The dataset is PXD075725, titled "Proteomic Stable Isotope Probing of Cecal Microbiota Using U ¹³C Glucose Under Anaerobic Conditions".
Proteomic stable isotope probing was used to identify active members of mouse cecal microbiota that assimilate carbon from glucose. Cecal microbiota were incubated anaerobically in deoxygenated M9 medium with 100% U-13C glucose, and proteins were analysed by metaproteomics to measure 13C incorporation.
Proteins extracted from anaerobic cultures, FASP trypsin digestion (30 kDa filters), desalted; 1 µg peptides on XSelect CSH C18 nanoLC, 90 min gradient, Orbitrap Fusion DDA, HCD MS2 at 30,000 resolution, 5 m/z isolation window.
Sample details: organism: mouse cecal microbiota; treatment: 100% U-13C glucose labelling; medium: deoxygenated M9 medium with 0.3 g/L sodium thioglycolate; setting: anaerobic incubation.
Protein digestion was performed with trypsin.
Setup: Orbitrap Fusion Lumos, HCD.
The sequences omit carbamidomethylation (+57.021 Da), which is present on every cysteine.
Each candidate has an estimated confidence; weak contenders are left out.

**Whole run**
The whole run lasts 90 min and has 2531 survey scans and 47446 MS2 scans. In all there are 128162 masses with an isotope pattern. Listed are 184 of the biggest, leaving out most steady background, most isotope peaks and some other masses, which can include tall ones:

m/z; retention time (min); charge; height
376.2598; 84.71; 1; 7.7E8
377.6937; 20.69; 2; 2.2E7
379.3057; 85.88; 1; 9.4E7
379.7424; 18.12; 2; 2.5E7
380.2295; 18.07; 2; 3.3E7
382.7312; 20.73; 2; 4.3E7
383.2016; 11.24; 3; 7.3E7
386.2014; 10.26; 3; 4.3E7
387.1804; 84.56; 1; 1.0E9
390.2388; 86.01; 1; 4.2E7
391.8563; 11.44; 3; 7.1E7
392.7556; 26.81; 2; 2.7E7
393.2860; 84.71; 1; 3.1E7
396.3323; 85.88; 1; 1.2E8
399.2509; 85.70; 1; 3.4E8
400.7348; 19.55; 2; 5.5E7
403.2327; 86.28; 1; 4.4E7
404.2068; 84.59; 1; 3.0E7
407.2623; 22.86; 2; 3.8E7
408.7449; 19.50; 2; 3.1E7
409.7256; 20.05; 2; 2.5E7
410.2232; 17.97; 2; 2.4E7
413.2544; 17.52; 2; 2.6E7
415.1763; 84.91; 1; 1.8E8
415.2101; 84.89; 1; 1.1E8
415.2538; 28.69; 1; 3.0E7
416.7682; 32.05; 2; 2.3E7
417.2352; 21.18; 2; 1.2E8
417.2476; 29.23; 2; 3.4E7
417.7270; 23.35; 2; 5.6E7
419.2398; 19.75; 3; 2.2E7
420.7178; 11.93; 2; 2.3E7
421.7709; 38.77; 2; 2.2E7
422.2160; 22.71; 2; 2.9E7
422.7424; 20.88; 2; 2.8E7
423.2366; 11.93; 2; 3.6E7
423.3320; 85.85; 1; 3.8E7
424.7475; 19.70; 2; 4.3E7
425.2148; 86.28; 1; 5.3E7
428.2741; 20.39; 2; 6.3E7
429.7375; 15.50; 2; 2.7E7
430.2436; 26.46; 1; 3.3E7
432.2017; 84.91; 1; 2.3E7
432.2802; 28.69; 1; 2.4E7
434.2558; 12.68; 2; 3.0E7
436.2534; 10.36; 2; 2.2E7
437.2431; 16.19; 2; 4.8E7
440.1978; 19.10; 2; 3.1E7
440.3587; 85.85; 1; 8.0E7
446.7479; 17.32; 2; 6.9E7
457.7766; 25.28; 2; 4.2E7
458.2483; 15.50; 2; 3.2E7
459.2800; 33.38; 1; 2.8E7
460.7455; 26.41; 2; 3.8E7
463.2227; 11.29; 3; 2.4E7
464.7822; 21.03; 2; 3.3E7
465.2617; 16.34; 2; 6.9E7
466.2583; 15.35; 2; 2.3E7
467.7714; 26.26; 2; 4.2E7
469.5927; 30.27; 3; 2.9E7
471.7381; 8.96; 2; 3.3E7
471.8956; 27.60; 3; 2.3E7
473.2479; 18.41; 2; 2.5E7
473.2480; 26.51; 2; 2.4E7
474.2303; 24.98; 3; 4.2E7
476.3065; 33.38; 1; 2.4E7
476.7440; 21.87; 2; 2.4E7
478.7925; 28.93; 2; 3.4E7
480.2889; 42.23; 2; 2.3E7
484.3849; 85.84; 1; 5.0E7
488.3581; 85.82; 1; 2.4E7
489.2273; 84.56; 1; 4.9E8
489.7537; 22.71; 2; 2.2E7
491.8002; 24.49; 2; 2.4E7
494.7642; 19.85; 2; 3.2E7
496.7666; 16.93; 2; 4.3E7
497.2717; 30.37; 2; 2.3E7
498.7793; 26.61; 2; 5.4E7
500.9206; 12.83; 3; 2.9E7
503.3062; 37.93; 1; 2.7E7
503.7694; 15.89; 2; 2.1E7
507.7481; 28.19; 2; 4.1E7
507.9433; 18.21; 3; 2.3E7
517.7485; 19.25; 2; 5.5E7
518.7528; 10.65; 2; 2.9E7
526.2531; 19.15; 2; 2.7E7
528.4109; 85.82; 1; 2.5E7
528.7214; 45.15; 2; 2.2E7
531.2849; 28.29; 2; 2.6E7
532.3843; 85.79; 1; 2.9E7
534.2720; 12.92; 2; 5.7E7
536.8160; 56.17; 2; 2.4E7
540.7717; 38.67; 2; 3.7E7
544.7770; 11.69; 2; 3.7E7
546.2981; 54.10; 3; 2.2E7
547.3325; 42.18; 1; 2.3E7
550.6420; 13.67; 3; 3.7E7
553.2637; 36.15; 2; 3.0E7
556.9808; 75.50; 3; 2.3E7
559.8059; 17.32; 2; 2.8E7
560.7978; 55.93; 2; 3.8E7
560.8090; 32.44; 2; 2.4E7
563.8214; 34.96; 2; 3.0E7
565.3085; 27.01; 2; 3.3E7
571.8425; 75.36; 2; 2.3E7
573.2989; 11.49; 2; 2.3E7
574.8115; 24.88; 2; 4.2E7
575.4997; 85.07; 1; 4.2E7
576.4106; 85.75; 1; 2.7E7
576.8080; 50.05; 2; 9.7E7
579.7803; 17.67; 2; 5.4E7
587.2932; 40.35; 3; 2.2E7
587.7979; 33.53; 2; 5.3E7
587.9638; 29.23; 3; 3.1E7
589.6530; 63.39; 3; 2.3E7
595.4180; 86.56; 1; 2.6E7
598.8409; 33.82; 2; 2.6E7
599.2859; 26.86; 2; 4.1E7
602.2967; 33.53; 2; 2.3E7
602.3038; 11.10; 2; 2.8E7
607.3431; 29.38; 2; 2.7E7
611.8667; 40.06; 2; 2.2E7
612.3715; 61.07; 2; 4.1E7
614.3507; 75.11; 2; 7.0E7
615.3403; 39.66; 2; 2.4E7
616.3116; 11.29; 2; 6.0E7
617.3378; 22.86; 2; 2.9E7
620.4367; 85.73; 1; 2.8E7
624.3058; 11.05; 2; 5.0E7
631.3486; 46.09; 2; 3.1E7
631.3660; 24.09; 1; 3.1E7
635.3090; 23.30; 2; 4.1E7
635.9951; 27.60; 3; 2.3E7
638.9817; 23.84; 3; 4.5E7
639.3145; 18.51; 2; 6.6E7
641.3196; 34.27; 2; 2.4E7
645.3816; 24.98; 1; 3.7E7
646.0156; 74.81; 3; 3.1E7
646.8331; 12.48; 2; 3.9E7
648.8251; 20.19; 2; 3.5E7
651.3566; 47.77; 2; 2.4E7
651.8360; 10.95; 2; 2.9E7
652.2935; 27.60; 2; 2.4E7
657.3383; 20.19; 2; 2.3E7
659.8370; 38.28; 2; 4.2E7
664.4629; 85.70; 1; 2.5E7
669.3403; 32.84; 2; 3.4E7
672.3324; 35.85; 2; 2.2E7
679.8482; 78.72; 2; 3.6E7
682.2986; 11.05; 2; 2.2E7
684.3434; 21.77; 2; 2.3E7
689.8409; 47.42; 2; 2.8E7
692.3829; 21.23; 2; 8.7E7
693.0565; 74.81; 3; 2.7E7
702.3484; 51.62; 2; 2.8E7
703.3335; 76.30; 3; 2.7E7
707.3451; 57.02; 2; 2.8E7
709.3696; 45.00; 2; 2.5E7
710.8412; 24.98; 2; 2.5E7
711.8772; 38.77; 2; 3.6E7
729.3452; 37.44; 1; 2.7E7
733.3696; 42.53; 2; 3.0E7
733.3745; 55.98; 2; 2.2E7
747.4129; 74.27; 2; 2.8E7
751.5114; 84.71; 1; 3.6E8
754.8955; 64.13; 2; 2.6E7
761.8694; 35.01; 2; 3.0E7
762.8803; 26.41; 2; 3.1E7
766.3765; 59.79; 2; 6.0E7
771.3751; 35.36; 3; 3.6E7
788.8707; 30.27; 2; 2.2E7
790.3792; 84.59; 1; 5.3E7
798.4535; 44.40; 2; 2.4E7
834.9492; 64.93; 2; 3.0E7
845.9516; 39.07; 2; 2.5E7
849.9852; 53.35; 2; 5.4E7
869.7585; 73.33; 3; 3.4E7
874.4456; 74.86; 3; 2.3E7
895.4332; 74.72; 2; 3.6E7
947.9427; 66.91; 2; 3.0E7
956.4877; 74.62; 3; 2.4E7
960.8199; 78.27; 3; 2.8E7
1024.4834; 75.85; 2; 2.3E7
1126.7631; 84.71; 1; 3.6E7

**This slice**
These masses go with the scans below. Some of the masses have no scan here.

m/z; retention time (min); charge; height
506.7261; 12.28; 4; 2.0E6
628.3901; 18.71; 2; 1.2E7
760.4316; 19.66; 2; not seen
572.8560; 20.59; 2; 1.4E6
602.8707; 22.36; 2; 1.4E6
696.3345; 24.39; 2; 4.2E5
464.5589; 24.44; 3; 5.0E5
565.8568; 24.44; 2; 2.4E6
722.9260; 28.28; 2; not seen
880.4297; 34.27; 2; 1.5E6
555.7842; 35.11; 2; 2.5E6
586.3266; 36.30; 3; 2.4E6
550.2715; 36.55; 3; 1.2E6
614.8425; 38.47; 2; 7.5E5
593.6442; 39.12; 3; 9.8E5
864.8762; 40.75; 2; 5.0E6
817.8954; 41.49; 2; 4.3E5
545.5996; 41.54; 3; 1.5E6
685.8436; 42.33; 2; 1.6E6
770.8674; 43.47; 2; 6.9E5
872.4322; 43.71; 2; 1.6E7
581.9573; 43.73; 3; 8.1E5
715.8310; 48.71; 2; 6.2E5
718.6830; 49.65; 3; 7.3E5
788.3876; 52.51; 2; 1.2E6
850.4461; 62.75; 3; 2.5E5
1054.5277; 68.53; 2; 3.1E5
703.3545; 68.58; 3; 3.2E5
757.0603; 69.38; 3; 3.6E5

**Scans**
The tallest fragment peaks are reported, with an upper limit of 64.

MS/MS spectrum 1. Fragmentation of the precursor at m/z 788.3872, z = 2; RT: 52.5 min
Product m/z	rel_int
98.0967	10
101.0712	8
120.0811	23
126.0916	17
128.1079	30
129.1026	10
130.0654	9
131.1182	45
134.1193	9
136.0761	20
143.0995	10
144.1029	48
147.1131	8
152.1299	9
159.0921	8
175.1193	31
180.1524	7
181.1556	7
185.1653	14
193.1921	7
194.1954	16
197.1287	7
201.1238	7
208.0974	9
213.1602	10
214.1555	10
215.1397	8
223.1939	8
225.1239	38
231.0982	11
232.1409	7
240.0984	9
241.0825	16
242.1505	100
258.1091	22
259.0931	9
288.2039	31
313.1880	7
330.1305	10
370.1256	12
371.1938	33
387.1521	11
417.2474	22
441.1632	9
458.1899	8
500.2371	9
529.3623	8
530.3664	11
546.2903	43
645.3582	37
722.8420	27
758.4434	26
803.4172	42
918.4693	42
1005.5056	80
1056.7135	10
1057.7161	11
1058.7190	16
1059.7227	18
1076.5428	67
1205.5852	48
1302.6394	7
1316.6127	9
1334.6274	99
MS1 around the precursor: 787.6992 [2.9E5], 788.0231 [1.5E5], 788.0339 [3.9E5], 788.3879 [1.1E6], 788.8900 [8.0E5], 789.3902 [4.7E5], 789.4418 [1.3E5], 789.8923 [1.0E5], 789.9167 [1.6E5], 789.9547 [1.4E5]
Likeliest peptide: IQEEASCLVEELR
Estimated confidence: almost certain, 99%
Fragment assignments:
b2 242.15
y11 1334.63
y8 1005.51
y9 1076.54
y10 1205.59
y4 546.29
y7 918.47
b2-NH3 225.12
y5 645.36
b3 371.19
y1 175.12
y2 288.20
y12-H2O(2+) 722.84
y6 758.44
internal QE 258.11
y3 417.25
internal EE-H2O 241.08
internal LV-CO 185.17
internal QEE 387.15
internal EE-CO 231.10
internal LV 213.16
internal EEA 330.13
a2 214.16
y11-H2O 1316.61
internal QE-H2O 240.10
internal EE 259.09
b4 500.24
internal QEEA 458.19
Imm-Q 101.07

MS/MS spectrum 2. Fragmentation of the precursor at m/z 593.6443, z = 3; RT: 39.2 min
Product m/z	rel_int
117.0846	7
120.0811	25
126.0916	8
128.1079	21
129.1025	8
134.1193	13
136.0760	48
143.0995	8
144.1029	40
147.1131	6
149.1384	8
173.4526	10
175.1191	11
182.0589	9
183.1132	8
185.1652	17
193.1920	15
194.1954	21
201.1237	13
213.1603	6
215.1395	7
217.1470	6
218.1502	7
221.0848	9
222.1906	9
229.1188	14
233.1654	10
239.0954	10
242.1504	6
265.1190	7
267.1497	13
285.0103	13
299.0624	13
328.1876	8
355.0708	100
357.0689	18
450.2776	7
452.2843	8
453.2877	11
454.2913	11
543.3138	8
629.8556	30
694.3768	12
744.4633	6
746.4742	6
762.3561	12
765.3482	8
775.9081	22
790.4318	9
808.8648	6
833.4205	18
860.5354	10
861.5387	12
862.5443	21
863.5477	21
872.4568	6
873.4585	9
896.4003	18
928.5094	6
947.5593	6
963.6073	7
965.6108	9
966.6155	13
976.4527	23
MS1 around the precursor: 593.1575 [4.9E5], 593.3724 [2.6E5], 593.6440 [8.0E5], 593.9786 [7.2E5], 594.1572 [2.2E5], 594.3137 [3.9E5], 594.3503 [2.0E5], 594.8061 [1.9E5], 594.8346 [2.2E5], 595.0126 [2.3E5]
Likeliest peptide: LDYEGGQLIHHDILR
Estimated confidence: highly likely, 90%
Fragment assignments:
Imm-Y 136.08
y11(2+) 629.86
y13(2+) 775.91
y14(2+) 833.42
b2 229.12
a2 201.12
y12(2+) 694.38
y1 175.12
y6 790.43

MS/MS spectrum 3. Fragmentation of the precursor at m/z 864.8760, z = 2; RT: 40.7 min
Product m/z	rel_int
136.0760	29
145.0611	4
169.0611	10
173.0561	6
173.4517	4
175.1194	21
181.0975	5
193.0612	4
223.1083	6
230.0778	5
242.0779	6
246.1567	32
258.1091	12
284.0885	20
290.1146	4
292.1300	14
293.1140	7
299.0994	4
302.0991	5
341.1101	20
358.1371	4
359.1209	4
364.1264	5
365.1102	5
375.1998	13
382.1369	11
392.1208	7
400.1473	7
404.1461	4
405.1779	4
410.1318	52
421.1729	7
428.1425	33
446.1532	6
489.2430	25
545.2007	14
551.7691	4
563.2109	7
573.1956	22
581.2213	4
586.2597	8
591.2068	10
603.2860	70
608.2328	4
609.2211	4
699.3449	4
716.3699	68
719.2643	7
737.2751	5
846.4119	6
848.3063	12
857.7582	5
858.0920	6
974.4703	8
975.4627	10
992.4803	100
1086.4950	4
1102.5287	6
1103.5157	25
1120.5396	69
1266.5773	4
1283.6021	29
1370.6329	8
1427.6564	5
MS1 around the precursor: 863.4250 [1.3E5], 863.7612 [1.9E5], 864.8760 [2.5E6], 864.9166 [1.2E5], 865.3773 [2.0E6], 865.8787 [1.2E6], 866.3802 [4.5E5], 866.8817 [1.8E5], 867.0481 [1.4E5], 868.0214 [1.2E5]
Likeliest peptide: EGDGSYQEFLNNEAR
Estimated confidence: almost certain, 99%
Fragment assignments:
y8 992.48
y5 603.29
y9 1120.54
y6 716.37
b5-H2O 428.14
y2 246.16
y10 1283.60
Imm-Y 136.08
y9-NH3 1103.52
y4 489.24
y1 175.12
b3-H2O 284.09
b4-H2O 341.11
internal YQ 292.13
y3 375.20
b8-H2O 848.31
internal QE 258.11
b6-H2O 591.21
y8-NH3 975.46
b2-H2O 169.06
y5-NH3 586.26
y11 1370.63
y8-H2O 974.47
internal YQE 421.17
b7-H2O 719.26
y7-NH3 846.41
b5 446.15
y9-H2O 1102.53
internal GD 173.06
internal GDG 230.08
b3 302.10
y12 1427.66
b7 737.28
internal QEF 405.18
y6-NH3 699.34
b4 359.12
y9-H2O(2+) 551.77
y10-NH3 1266.58
b6 609.22
a6 581.22
internal GS 145.06
internal NNE 358.14

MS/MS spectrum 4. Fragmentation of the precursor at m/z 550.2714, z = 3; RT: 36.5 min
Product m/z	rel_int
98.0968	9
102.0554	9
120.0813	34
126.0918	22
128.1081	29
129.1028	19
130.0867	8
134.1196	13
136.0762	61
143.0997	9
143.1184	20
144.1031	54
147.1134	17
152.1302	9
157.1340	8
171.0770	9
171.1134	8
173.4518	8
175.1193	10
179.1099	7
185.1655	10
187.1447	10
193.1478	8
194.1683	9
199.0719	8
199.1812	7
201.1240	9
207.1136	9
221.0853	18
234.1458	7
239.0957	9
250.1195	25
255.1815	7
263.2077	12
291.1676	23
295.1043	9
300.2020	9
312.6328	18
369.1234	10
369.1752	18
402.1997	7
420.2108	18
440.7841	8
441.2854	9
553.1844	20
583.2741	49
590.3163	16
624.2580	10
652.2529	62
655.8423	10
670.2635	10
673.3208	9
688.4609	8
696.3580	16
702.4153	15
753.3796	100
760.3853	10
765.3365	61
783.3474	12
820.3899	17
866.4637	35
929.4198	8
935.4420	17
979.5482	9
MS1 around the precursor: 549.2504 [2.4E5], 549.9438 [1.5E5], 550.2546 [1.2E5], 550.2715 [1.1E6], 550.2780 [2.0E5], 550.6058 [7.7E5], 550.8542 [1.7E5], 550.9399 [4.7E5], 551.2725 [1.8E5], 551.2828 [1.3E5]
Likeliest peptide: unknown

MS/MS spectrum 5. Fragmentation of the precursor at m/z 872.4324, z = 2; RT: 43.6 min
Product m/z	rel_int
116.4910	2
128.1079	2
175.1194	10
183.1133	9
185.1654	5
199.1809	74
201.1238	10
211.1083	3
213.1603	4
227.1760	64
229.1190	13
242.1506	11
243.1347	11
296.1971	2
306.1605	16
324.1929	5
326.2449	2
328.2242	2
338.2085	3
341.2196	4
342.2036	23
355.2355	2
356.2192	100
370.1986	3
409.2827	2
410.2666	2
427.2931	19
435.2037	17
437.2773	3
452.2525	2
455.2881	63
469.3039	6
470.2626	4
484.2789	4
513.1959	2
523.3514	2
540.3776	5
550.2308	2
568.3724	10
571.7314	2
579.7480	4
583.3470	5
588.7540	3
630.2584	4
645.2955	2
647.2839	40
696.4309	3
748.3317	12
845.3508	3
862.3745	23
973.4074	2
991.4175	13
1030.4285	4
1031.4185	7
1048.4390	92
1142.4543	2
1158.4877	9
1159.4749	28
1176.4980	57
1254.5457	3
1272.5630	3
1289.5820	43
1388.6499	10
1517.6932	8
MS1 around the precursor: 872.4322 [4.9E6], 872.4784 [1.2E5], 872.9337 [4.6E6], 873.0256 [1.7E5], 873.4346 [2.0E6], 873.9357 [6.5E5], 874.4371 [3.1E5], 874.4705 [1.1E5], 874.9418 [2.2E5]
Likeliest peptide: LIEVIQGENTPDEMR
Estimated confidence: almost certain, 99%
Fragment assignments:
b3 356.22
y9 1048.44
a2 199.18
b2 227.18
b4 455.29
y10 1176.50
y11 1289.58
y5 647.28
y10-NH3 1159.47
internal IEV 342.20
y7 862.37
a4 427.29
y3 435.20
y2 306.16
y8 991.42
internal EV 229.12
y6 748.33
internal IQ 242.15
internal IE 243.13
y12 1388.65
internal EV-CO 201.12
b5 568.37
y1 175.12
y10-H2O 1158.49
y13 1517.69
y9-NH3 1031.42
internal VI-CO 185.17
a5 540.38
internal IEV-H2O 324.19
y10-H2O(2+) 579.75
y9-H2O 1030.43
internal EVIQ 470.26
internal VI 213.16
internal VIQ 341.22
y5-NH3 630.26
internal EV-H2O 211.11
y11-NH3 1272.56
b6 696.43
b4-H2O 437.28
y7-NH3 845.35
b3-H2O 338.21
y10(2+) 588.75
a3 328.22
y4 550.23
y11(2+) 645.30
y8-H2O 973.41

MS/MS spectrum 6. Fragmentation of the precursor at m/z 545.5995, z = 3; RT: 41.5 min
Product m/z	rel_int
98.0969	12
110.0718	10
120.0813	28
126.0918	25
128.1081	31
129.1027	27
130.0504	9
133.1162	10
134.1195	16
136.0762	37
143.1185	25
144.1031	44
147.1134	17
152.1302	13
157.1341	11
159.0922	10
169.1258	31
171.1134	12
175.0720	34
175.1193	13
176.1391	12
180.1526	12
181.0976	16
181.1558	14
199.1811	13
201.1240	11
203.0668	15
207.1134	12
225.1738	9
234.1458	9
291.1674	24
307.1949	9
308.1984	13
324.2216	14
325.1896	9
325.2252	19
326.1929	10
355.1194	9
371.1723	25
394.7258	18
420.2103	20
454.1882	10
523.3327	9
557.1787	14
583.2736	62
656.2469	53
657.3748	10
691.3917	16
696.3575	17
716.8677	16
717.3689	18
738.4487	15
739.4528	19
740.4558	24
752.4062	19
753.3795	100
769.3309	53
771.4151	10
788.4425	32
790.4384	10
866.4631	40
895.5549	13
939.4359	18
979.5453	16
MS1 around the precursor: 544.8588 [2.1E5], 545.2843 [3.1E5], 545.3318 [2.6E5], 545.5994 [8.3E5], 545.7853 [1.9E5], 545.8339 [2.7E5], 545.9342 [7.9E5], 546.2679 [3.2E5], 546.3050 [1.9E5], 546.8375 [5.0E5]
Likeliest peptide: DSGCHVIIGLYEGSK
Estimated confidence: almost certain, 99%
Fragment assignments:
y7 753.38
y5 583.27
b6 656.25
b7 769.33
y8 866.46
Imm-Y 136.08
a2 175.07
y1-H2O 129.10
internal IG-CO 143.12
y3 291.17
y4 420.21
b9 939.44
y13(2+) 13C 717.37
y6 696.36
y1 147.11
y9 979.55
y13(2+) 716.87
b2 203.07
b5 557.18
internal IG 171.11
internal GCHV 454.19
Imm-H 110.07
y2 234.15
internal GCH 355.12

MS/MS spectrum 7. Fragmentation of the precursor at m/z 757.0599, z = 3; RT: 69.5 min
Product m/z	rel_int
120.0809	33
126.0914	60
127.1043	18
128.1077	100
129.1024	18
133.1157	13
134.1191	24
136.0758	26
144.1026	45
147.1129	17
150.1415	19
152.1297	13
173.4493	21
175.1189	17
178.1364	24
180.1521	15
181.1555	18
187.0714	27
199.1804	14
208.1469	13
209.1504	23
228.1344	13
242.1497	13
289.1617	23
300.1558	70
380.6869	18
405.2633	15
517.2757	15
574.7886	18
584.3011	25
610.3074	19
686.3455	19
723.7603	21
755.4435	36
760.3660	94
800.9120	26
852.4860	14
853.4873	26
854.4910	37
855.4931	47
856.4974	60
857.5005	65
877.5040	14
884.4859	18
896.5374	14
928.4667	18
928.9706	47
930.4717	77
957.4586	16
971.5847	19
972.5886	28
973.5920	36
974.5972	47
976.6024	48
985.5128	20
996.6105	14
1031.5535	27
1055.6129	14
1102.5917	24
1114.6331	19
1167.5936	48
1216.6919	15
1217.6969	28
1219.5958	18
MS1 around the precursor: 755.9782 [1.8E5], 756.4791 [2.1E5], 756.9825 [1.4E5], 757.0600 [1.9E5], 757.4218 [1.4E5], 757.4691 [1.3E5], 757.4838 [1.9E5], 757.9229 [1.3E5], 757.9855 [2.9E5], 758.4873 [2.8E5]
Likeliest peptide: DALLGP(ox)EGKGFPIAMHTLDGGR with an M+1 precursor
Estimated confidence: less likely, 30%
Other contenders: other (more likely than not, 70%)
Fragment assignments:
b3 300.16
y11 1167.59
y18(2+) 13C 928.97
Imm-F 120.08
b2 187.07
y11(2+) 584.30
y3 289.16
y13(2+) 686.35
y18(2+) 928.47
y1 175.12
y9 957.46
y5 517.28

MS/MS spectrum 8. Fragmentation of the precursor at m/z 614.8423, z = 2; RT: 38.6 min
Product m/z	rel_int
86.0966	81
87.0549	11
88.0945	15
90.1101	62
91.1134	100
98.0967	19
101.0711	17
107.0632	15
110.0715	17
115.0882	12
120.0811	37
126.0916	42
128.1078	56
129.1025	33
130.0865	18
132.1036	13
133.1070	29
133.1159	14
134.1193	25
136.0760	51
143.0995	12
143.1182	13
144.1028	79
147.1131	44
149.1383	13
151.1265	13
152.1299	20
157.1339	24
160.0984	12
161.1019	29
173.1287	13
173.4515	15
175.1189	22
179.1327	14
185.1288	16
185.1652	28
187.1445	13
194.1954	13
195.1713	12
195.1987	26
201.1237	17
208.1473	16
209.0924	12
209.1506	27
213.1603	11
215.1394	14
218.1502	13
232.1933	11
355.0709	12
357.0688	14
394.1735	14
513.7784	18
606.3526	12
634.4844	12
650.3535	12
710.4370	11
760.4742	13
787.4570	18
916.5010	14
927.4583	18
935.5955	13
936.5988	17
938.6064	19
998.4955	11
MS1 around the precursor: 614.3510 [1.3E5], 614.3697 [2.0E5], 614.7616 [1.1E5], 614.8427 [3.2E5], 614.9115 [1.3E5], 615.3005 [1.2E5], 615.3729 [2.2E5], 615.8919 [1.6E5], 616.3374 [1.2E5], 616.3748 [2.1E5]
Likeliest peptide: LAQEAELDLVK
Estimated confidence: highly likely, 90%
Fragment assignments:
Imm-L/I 86.10
y1 147.11
y1-H2O 129.10
a2 157.13
y7 787.46
y1-NH3 130.09
y9-H2O(2+) 513.78
Imm-Q 101.07
b2 185.13
y8 916.50

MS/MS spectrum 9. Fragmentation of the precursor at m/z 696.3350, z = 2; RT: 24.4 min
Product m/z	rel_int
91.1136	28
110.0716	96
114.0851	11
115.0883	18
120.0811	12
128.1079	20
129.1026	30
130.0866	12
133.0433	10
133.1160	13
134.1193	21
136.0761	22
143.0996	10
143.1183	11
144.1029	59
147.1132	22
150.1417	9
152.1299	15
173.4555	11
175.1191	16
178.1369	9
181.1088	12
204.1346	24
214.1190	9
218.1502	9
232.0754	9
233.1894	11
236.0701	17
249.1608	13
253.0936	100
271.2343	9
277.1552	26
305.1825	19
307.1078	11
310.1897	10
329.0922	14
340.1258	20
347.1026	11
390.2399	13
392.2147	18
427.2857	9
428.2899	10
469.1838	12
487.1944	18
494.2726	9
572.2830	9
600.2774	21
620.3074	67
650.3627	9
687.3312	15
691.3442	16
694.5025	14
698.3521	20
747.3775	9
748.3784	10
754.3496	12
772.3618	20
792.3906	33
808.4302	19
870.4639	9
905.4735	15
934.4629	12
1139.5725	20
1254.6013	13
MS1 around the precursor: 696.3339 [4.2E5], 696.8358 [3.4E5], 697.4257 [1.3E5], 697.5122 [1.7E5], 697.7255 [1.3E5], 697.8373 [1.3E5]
Likeliest peptide: HDSFITAPMSTGK
Estimated confidence: almost certain, 99%
Fragment assignments:
b2 253.09
Imm-H 110.07
y6 620.31
y8 792.39
y1-H2O 129.10
y2 204.13
y1 147.11
b5 600.28
b7 772.36
b3 340.13
y11 1139.57
y3 305.18
b4 487.19
y4 392.21
y7 691.34
precursor-H2O(2+) 687.33
y9 905.47
y12 1254.60
b7-H2O 754.35
Imm-F 120.08
b4-H2O 469.18
y1-NH3 130.09
a5 572.28

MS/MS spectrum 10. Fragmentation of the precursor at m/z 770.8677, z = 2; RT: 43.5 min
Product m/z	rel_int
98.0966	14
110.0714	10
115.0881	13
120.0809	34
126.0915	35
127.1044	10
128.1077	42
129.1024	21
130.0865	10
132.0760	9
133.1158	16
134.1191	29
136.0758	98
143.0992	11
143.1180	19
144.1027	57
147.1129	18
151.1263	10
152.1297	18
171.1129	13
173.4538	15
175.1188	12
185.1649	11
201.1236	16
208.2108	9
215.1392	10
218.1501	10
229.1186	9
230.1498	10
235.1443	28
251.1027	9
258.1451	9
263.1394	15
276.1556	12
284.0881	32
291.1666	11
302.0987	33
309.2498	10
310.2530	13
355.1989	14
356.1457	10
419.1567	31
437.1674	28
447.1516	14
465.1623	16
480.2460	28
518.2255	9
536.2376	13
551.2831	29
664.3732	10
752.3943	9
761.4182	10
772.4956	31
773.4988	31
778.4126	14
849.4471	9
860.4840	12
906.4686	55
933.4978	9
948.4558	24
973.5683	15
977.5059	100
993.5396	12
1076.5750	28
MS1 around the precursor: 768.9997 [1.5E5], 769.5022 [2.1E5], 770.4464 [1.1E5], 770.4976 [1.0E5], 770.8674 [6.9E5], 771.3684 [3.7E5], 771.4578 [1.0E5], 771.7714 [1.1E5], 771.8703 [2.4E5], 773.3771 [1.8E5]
Likeliest peptide: EGDYVAGANIAGFEK
Estimated confidence: almost certain, 99%
Fragment assignments:
y10 977.51
Imm-Y 136.08
y9 906.47
Imm-F 120.08
b3 302.10
b3-H2O 284.09
y5 551.28
internal YV-CO 235.14
y11 1076.58
y4 480.25
a4 437.17
y1-H2O 129.10
internal VA-CO 143.12
y1 147.11
b4 465.16
internal YV 263.14
y7 778.41
b4-H2O 447.15
internal VA 171.11
y2 276.16
y6 664.37
y1-NH3 130.09
y8 849.45
y2-H2O 258.15

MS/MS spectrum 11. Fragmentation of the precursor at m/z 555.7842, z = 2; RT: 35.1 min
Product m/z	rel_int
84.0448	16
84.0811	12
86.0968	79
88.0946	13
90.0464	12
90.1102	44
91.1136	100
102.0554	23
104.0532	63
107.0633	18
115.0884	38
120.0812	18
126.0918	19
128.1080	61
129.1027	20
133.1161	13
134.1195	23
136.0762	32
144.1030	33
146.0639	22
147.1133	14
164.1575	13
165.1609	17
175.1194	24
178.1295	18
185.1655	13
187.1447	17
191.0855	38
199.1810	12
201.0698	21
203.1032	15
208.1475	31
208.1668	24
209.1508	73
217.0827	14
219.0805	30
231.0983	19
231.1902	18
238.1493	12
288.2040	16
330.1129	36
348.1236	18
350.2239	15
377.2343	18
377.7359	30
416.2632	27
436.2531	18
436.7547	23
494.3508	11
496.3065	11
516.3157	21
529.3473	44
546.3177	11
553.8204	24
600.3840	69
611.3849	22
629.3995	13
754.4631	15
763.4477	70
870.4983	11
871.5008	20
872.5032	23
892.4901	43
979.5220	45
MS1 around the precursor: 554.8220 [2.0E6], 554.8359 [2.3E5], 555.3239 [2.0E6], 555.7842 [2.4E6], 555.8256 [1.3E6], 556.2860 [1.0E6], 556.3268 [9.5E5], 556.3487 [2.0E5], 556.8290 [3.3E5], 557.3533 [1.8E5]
Likeliest peptide: MSEYALQLR
Estimated confidence: almost certain, 99%
Fragment assignments:
Imm-L/I 86.10
y6 763.45
y5 600.38
Imm-M 104.05
y8 979.52
y4 529.35
y7 892.49
a2 191.09
b3-H2O 330.11
Imm-Y 136.08
b2 219.08
y3 416.26
y1 175.12
Imm-E 102.06
b2-H2O 201.07
b3 348.12
Imm-E-H2O 84.04
y2 288.20

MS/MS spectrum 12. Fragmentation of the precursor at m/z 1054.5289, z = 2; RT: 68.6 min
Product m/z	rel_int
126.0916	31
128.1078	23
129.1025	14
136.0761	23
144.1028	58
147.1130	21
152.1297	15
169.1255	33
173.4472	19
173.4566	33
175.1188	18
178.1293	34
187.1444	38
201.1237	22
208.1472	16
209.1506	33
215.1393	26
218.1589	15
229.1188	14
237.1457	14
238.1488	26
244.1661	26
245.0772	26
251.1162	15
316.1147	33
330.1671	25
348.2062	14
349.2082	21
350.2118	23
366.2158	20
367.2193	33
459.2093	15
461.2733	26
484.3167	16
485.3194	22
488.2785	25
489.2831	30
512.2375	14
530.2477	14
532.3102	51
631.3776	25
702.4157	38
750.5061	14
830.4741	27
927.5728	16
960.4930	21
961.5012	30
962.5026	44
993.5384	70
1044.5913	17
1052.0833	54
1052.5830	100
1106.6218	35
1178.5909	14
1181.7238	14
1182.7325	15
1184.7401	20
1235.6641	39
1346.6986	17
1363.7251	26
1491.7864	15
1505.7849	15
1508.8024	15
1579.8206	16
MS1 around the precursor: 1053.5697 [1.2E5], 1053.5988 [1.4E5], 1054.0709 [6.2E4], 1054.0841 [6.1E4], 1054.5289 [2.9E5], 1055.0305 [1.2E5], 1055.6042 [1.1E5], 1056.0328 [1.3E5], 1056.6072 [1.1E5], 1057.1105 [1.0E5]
Likeliest peptide: TLDEASQQEIYQAVANTVK
Estimated confidence: almost certain, 99%
Fragment assignments:
y9 993.54
y5 532.31
y11 1235.66
a2 187.14
y7 702.42
y10 1106.62
internal DEA 316.11
y8 830.47
b2 215.14
y4 461.27
y12 1363.73
y6 631.38
b3 330.17
Imm-Y 136.08
y1 147.11
y12-NH3 1346.70
b4 459.21
y13 1491.79
y1-H2O 129.10
b5-H2O 512.24
b5 530.25

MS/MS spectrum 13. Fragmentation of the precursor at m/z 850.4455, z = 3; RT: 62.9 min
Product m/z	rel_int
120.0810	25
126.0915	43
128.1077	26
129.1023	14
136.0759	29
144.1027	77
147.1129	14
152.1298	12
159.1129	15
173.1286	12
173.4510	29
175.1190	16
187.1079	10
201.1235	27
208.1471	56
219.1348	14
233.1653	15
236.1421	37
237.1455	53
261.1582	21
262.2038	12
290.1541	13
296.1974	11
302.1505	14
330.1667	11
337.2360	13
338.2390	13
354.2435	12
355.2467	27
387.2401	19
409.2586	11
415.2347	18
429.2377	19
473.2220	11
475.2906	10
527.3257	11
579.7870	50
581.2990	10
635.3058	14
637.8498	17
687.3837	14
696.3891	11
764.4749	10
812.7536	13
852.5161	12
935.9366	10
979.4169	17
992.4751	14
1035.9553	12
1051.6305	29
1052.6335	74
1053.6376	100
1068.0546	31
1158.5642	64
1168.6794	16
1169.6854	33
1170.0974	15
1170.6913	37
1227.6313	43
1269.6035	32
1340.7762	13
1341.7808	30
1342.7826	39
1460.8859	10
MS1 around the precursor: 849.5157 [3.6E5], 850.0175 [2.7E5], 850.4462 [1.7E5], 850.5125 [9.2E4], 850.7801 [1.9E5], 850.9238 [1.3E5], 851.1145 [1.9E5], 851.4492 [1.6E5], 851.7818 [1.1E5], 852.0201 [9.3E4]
Likeliest peptide: LPGFPIVLHGSSSVPQDEVDTINK
Estimated confidence: highly likely, 90%
Fragment assignments:
y10 1158.56
y10(2+) 579.79
y20(2+) 1068.05
Imm-F 120.08
y2 261.16
a4 387.24
b4 415.23
b13-H2O(2+) 637.85
y22(2+) 1170.10
b14-H2O(2+) 687.38
y1-H2O 129.10
y1 147.11
y23(3+) 812.75
b14(2+) 696.39
y4 475.29

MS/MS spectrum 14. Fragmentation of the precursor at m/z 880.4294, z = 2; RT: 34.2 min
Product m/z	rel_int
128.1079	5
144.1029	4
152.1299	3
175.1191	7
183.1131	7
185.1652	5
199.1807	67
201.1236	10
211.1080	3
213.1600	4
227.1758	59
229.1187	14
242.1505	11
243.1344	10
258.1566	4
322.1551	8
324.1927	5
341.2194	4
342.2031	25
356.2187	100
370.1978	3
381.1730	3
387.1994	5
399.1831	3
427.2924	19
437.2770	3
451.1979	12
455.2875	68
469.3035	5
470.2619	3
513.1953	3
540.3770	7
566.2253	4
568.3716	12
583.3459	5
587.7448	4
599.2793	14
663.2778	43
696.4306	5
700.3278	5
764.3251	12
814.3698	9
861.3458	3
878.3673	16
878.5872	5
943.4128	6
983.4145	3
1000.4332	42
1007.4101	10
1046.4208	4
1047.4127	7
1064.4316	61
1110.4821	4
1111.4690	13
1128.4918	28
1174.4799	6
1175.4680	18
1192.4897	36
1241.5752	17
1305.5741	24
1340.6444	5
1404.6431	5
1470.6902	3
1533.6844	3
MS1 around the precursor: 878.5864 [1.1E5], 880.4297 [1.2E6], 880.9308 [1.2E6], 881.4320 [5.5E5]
Relative to scan 5, this peptide measures about 15.99 Da heavier. Shared peaks include that scan's b2, b3, b4, b5, b6 and y1. Moved by the same mass: that scan's y2 to 322.16, y3 to 451.20, y4 to 566.23, y5 to 663.28, y6 to 764.33.
Likeliest peptide: LIEVIQGENTPDEM(ox)R
Estimated confidence: almost certain, 99%
Fragment assignments:
b3 356.22
b4 455.29
a2 199.18
y9 1064.43
b2 227.18
y5 663.28
y9-CH4SO 1000.43
y10 1192.49
y10-CH4SO 1128.49
internal IEV 342.20
y11 1305.57
a4 427.29
y10-NH3 1175.47
y11-CH4SO 1241.58
y7 878.37
y5-CH4SO 599.28
internal EV 229.12
b5 568.37
y3 451.20
y6 764.33
internal IQ 242.15
internal IE 243.13
y8 1007.41
internal EV-CO 201.12
y7-CH4SO 814.37
y2 322.16
y9-NH3 1047.41
y1 175.12
a5 540.38
y8-CH4SO 943.41
y10-H2O 1174.48
internal VI-CO 185.17
internal IEV-H2O 324.19
y12-CH4SO 1340.64
y12 1404.64
y6-CH4SO 700.33
y3-CH4SO 387.20
b6 696.43
y10-H2O(2+) 587.74
y9-H2O 1046.42
internal VIQ 341.22
internal VI 213.16
y4 566.23
y2-CH4SO 258.16
internal EVIQ 470.26
internal EV-H2O 211.11
y13 1533.68
y7-NH3 861.35
b4-H2O 437.28

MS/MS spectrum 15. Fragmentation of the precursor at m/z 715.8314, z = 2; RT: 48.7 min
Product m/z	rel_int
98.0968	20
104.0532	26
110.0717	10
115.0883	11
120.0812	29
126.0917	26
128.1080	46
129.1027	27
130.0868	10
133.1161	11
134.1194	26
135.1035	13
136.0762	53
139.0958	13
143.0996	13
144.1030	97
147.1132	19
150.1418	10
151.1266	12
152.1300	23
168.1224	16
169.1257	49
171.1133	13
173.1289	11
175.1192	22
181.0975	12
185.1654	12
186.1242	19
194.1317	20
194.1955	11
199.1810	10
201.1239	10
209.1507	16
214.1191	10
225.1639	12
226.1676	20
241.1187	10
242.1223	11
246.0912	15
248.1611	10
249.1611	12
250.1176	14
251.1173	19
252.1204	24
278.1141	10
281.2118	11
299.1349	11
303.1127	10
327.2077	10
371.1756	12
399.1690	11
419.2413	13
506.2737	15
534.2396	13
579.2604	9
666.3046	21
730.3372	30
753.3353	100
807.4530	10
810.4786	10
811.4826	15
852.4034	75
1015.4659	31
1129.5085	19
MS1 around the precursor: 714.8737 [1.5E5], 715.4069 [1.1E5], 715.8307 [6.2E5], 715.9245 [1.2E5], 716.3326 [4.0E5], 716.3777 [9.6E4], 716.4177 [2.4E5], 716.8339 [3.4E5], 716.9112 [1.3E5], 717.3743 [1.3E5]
Likeliest peptide: LGMNYVSCSPFR
Estimated confidence: almost certain, 99%
Fragment assignments:
y6 753.34
y7 852.40
Imm-Y 136.08
y8 1015.47
Imm-F 120.08
Imm-M 104.05
y1 175.12
y5 666.30
y9 1129.51
y4 506.27
y3 419.24
b2 171.11
b4-NH3 399.17
internal GMN 303.11
b5 579.26

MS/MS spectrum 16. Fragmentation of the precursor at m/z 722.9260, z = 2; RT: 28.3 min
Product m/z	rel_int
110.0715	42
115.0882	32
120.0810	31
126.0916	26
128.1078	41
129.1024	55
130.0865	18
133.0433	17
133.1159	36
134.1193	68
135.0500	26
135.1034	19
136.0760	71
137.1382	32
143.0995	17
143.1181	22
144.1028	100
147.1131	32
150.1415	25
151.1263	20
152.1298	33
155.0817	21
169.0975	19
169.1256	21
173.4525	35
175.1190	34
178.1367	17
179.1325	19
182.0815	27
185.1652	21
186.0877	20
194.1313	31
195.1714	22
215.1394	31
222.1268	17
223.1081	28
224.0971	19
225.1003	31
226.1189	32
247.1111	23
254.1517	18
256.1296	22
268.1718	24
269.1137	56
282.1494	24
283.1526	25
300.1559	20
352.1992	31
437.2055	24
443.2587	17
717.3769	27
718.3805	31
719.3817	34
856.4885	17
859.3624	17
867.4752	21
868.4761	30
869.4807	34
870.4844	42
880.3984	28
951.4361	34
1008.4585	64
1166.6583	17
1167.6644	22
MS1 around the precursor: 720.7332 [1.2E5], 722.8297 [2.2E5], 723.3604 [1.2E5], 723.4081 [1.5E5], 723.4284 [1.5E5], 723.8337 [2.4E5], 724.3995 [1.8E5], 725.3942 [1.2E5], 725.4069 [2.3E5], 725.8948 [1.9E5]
Likeliest peptide: unidentified

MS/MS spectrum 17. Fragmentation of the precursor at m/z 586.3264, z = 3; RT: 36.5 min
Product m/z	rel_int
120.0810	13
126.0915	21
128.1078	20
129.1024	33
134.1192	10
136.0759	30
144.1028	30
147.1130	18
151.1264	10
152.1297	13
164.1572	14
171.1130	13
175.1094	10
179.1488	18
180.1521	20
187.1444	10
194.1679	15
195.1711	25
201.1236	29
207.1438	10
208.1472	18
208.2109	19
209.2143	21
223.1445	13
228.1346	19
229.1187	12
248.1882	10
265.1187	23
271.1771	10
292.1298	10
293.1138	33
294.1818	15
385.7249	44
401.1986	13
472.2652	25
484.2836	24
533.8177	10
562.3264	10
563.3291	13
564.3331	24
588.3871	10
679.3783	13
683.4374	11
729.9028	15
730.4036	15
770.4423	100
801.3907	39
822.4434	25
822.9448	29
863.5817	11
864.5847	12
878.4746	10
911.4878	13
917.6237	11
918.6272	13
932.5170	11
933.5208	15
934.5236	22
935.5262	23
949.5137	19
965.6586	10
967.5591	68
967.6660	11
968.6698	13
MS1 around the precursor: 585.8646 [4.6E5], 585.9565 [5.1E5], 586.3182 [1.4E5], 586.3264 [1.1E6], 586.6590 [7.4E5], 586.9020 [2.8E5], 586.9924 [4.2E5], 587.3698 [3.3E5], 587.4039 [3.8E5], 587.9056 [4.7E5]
Likeliest peptide: IGGATYQVPIEVKPER
Estimated confidence: highly likely, 90%
Fragment assignments:
y8 967.56
Imm-Y 136.08
y15(2+) 13C 822.94
y15(2+) 822.44
y8(2+) 484.28
b3 228.13
y12(2+) 13C 730.40
y12(2+) 729.90
b2 171.11
y11(2+) 679.38
y9(2+) 533.82

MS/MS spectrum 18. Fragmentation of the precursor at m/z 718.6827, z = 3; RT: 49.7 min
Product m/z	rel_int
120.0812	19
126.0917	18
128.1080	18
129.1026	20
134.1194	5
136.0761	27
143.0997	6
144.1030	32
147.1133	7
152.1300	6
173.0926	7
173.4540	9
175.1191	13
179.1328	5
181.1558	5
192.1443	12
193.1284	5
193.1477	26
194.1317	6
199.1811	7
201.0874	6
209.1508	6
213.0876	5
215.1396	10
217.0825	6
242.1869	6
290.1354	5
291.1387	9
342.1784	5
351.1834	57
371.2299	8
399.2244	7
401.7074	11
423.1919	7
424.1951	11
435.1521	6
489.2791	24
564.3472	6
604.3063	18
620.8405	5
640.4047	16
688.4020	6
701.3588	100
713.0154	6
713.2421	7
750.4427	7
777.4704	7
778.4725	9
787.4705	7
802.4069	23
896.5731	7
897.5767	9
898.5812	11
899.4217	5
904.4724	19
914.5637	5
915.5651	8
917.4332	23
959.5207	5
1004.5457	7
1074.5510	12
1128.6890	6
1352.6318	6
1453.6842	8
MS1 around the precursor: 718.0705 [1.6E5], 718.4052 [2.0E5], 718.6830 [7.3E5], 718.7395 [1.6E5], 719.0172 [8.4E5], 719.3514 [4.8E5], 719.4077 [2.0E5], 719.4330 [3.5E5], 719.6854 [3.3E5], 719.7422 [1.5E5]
Likeliest peptide: LKELGVFGDDYDTPDGTGVR
Estimated confidence: almost certain, 99%
Fragment assignments:
y7 701.36
y7(2+) 351.18
Imm-Y 136.08
y5 489.28
y9 917.43
y8 802.41
Imm-F 120.08
y6 604.31
b6 640.40
y1 175.12
b10 1074.55
y8(2+) 401.71
b3 371.23
b13 1453.68
internal ELGV 399.22
b7 787.47
b12 1352.63
precursor-NH3(3+) 713.02
internal FGDD 435.15
b2 242.19
internal DT 217.08
y7-H2O(2+) 342.18
b9 959.52
internal PD 213.09
y9-H2O 899.42

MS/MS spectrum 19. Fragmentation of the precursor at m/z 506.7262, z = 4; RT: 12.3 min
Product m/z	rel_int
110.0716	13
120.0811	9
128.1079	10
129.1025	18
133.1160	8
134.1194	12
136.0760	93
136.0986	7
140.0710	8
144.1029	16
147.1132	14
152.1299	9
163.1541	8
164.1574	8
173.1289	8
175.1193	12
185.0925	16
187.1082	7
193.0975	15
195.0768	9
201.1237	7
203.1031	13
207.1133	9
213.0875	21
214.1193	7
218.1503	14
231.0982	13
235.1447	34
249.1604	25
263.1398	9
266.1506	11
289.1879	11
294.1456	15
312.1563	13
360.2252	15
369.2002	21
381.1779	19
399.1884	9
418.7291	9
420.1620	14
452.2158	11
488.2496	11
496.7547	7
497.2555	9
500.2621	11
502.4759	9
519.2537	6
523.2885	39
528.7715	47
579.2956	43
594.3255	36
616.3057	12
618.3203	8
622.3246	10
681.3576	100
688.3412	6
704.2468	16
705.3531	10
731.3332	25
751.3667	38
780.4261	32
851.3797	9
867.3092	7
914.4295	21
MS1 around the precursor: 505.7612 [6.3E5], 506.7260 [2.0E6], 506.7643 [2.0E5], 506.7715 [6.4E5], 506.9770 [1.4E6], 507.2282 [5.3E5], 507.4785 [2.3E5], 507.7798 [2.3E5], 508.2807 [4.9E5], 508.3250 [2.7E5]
Likeliest peptide: AYHDCGYTGYVRPDHGR
Estimated confidence: highly likely, 90%
Fragment assignments:
Imm-Y 136.08
y9(2+) 528.77
y10(2+) 579.30
y3 369.20
b6 704.25
Imm-H 110.07
y1 175.12
y8(2+) 500.26
y7(2+) 418.73
precursor-NH3(4+) 502.48
a2 207.11
b7 867.31
Apparently also in the isolation window: ETVSAYAAAK, charge 2, m/z 505.76; its peaks: y1 147.11, y2 218.15, b2 231.10, y3 289.19, y4 360.23, y5 523.29, y6 594.33, y7 681.36, y8 780.43

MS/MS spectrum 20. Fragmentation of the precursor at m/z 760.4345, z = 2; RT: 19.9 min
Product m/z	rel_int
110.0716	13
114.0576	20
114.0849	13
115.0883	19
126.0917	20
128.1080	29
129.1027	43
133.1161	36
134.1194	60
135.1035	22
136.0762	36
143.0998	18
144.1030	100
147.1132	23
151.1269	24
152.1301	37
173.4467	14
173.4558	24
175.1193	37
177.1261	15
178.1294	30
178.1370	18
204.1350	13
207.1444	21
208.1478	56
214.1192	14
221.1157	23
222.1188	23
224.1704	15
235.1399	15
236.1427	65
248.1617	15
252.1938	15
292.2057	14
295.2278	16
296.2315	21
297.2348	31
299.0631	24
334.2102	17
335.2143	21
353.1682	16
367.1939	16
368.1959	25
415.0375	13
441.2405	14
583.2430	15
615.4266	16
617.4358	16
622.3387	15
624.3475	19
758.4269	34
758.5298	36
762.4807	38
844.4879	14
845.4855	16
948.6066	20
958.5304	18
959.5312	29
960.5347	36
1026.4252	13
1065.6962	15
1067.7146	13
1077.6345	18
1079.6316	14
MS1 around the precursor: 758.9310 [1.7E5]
Likeliest peptide: no confident match

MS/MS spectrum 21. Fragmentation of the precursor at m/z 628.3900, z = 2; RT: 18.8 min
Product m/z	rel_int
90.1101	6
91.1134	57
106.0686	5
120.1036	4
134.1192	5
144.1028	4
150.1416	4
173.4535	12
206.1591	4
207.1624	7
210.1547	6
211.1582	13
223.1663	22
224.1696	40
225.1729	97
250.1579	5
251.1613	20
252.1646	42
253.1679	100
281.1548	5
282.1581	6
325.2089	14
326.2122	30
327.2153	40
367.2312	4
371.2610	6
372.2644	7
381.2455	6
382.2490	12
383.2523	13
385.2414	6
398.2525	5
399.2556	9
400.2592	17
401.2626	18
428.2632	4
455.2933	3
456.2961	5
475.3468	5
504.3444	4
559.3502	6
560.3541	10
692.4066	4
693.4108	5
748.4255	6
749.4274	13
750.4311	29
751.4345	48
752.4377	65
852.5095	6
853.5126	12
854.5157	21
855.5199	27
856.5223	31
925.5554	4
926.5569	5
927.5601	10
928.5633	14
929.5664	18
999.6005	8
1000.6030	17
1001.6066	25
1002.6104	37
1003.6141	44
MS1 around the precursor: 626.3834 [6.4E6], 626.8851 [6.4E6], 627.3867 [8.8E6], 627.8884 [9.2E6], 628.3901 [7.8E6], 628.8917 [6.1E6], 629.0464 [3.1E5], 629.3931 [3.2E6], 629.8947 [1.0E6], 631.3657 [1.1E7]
Likeliest peptide: no confident match

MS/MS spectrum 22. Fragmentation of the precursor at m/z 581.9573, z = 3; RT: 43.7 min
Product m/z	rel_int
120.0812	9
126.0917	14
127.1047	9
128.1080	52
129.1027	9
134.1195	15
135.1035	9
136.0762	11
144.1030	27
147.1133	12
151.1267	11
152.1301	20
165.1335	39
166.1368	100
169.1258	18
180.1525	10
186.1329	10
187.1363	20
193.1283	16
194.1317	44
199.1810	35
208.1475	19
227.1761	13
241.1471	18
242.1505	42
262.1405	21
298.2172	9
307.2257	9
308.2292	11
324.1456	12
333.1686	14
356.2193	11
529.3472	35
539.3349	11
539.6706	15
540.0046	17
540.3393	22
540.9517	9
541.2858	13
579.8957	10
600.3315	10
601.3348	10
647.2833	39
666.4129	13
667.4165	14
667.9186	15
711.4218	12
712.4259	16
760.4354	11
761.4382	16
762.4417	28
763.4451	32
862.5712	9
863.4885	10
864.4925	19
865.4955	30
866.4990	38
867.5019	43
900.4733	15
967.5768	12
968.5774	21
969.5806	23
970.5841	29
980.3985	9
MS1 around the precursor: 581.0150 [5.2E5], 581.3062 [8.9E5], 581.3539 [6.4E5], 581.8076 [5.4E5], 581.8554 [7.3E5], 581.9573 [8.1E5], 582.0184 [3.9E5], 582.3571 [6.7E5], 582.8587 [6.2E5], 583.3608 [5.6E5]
Same neutral mass as scan 5, in a different charge state and at about the same time. The peaks in common include that scan's b2, b3 and y5.
Likeliest peptide: LIEVIQGENTPDEMR
Estimated confidence: about even, 60%
Other contenders: other (about even, 40%)
Fragment assignments:
y5 647.28
a2 199.18
b8-H2O 864.49
b2 227.18
y5(2+) 324.15
b3 356.22

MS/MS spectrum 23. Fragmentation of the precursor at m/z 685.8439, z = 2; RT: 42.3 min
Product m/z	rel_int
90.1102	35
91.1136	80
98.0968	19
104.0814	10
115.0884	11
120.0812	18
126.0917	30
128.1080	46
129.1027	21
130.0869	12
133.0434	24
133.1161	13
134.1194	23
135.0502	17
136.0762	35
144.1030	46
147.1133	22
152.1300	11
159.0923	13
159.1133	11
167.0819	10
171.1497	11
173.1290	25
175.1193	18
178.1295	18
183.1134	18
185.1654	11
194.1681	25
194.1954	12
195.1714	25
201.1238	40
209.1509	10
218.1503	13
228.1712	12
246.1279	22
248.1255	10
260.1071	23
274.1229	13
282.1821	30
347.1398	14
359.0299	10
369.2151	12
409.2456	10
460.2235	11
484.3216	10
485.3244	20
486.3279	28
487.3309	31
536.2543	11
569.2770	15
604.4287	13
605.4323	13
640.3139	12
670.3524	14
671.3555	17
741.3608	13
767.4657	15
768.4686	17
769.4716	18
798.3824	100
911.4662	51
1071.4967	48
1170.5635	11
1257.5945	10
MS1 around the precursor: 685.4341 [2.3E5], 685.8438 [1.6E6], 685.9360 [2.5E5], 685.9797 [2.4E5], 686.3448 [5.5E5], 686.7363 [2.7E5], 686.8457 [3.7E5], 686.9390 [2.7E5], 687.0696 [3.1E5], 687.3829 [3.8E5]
Likeliest peptide: ISVCLGTACYVK
Estimated confidence: almost certain, 99%
Fragment assignments:
y7 798.38
y8 911.47
y9 1071.50
b2 201.12
Imm-Y 136.08
b3-H2O 282.18
a2 173.13
Imm-C(cam) 133.04
y1 147.11
y1-H2O 129.10
b2-H2O 183.11
y4 569.28
internal SVC 347.14
y6 741.36
y2-H2O 228.17
y1-NH3 130.09
y5 640.31
y10 1170.56
y9(2+) 536.25
b4 460.22
y11 1257.59
y3 409.25

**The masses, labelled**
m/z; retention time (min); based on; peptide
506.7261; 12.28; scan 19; AYHDCGYTGYVRPDHGR
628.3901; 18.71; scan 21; unknown
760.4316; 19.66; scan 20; unknown
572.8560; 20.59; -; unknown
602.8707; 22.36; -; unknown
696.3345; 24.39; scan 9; HDSFITAPMSTGK
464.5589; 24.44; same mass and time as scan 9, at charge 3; HDSFITAPMSTGK
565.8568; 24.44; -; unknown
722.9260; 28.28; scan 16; unknown
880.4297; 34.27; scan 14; LIEVIQGENTPDEM(ox)R
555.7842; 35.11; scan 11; MSEYALQLR
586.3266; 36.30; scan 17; IGGATYQVPIEVKPER
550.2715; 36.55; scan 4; unknown
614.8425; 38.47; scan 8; LAQEAELDLVK
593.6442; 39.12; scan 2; LDYEGGQLIHHDILR
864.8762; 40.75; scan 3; EGDGSYQEFLNNEAR
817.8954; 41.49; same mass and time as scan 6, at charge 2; DSGCHVIIGLYEGSK
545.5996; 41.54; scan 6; DSGCHVIIGLYEGSK
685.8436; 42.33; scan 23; ISVCLGTACYVK
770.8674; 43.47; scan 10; EGDYVAGANIAGFEK
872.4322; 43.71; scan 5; LIEVIQGENTPDEMR
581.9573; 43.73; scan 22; LIEVIQGENTPDEMR (uncertain)
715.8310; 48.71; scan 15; LGMNYVSCSPFR
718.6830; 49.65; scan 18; LKELGVFGDDYDTPDGTGVR
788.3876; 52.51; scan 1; IQEEASCLVEELR
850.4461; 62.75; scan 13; LPGFPIVLHGSSSVPQDEVDTINK
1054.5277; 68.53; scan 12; TLDEASQQEIYQAVANTVK
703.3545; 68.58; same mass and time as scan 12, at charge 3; TLDEASQQEIYQAVANTVK
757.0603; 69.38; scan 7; DALLGP(ox)EGKGFPIAMHTLDGGR with an M+1 precursor (only a guess)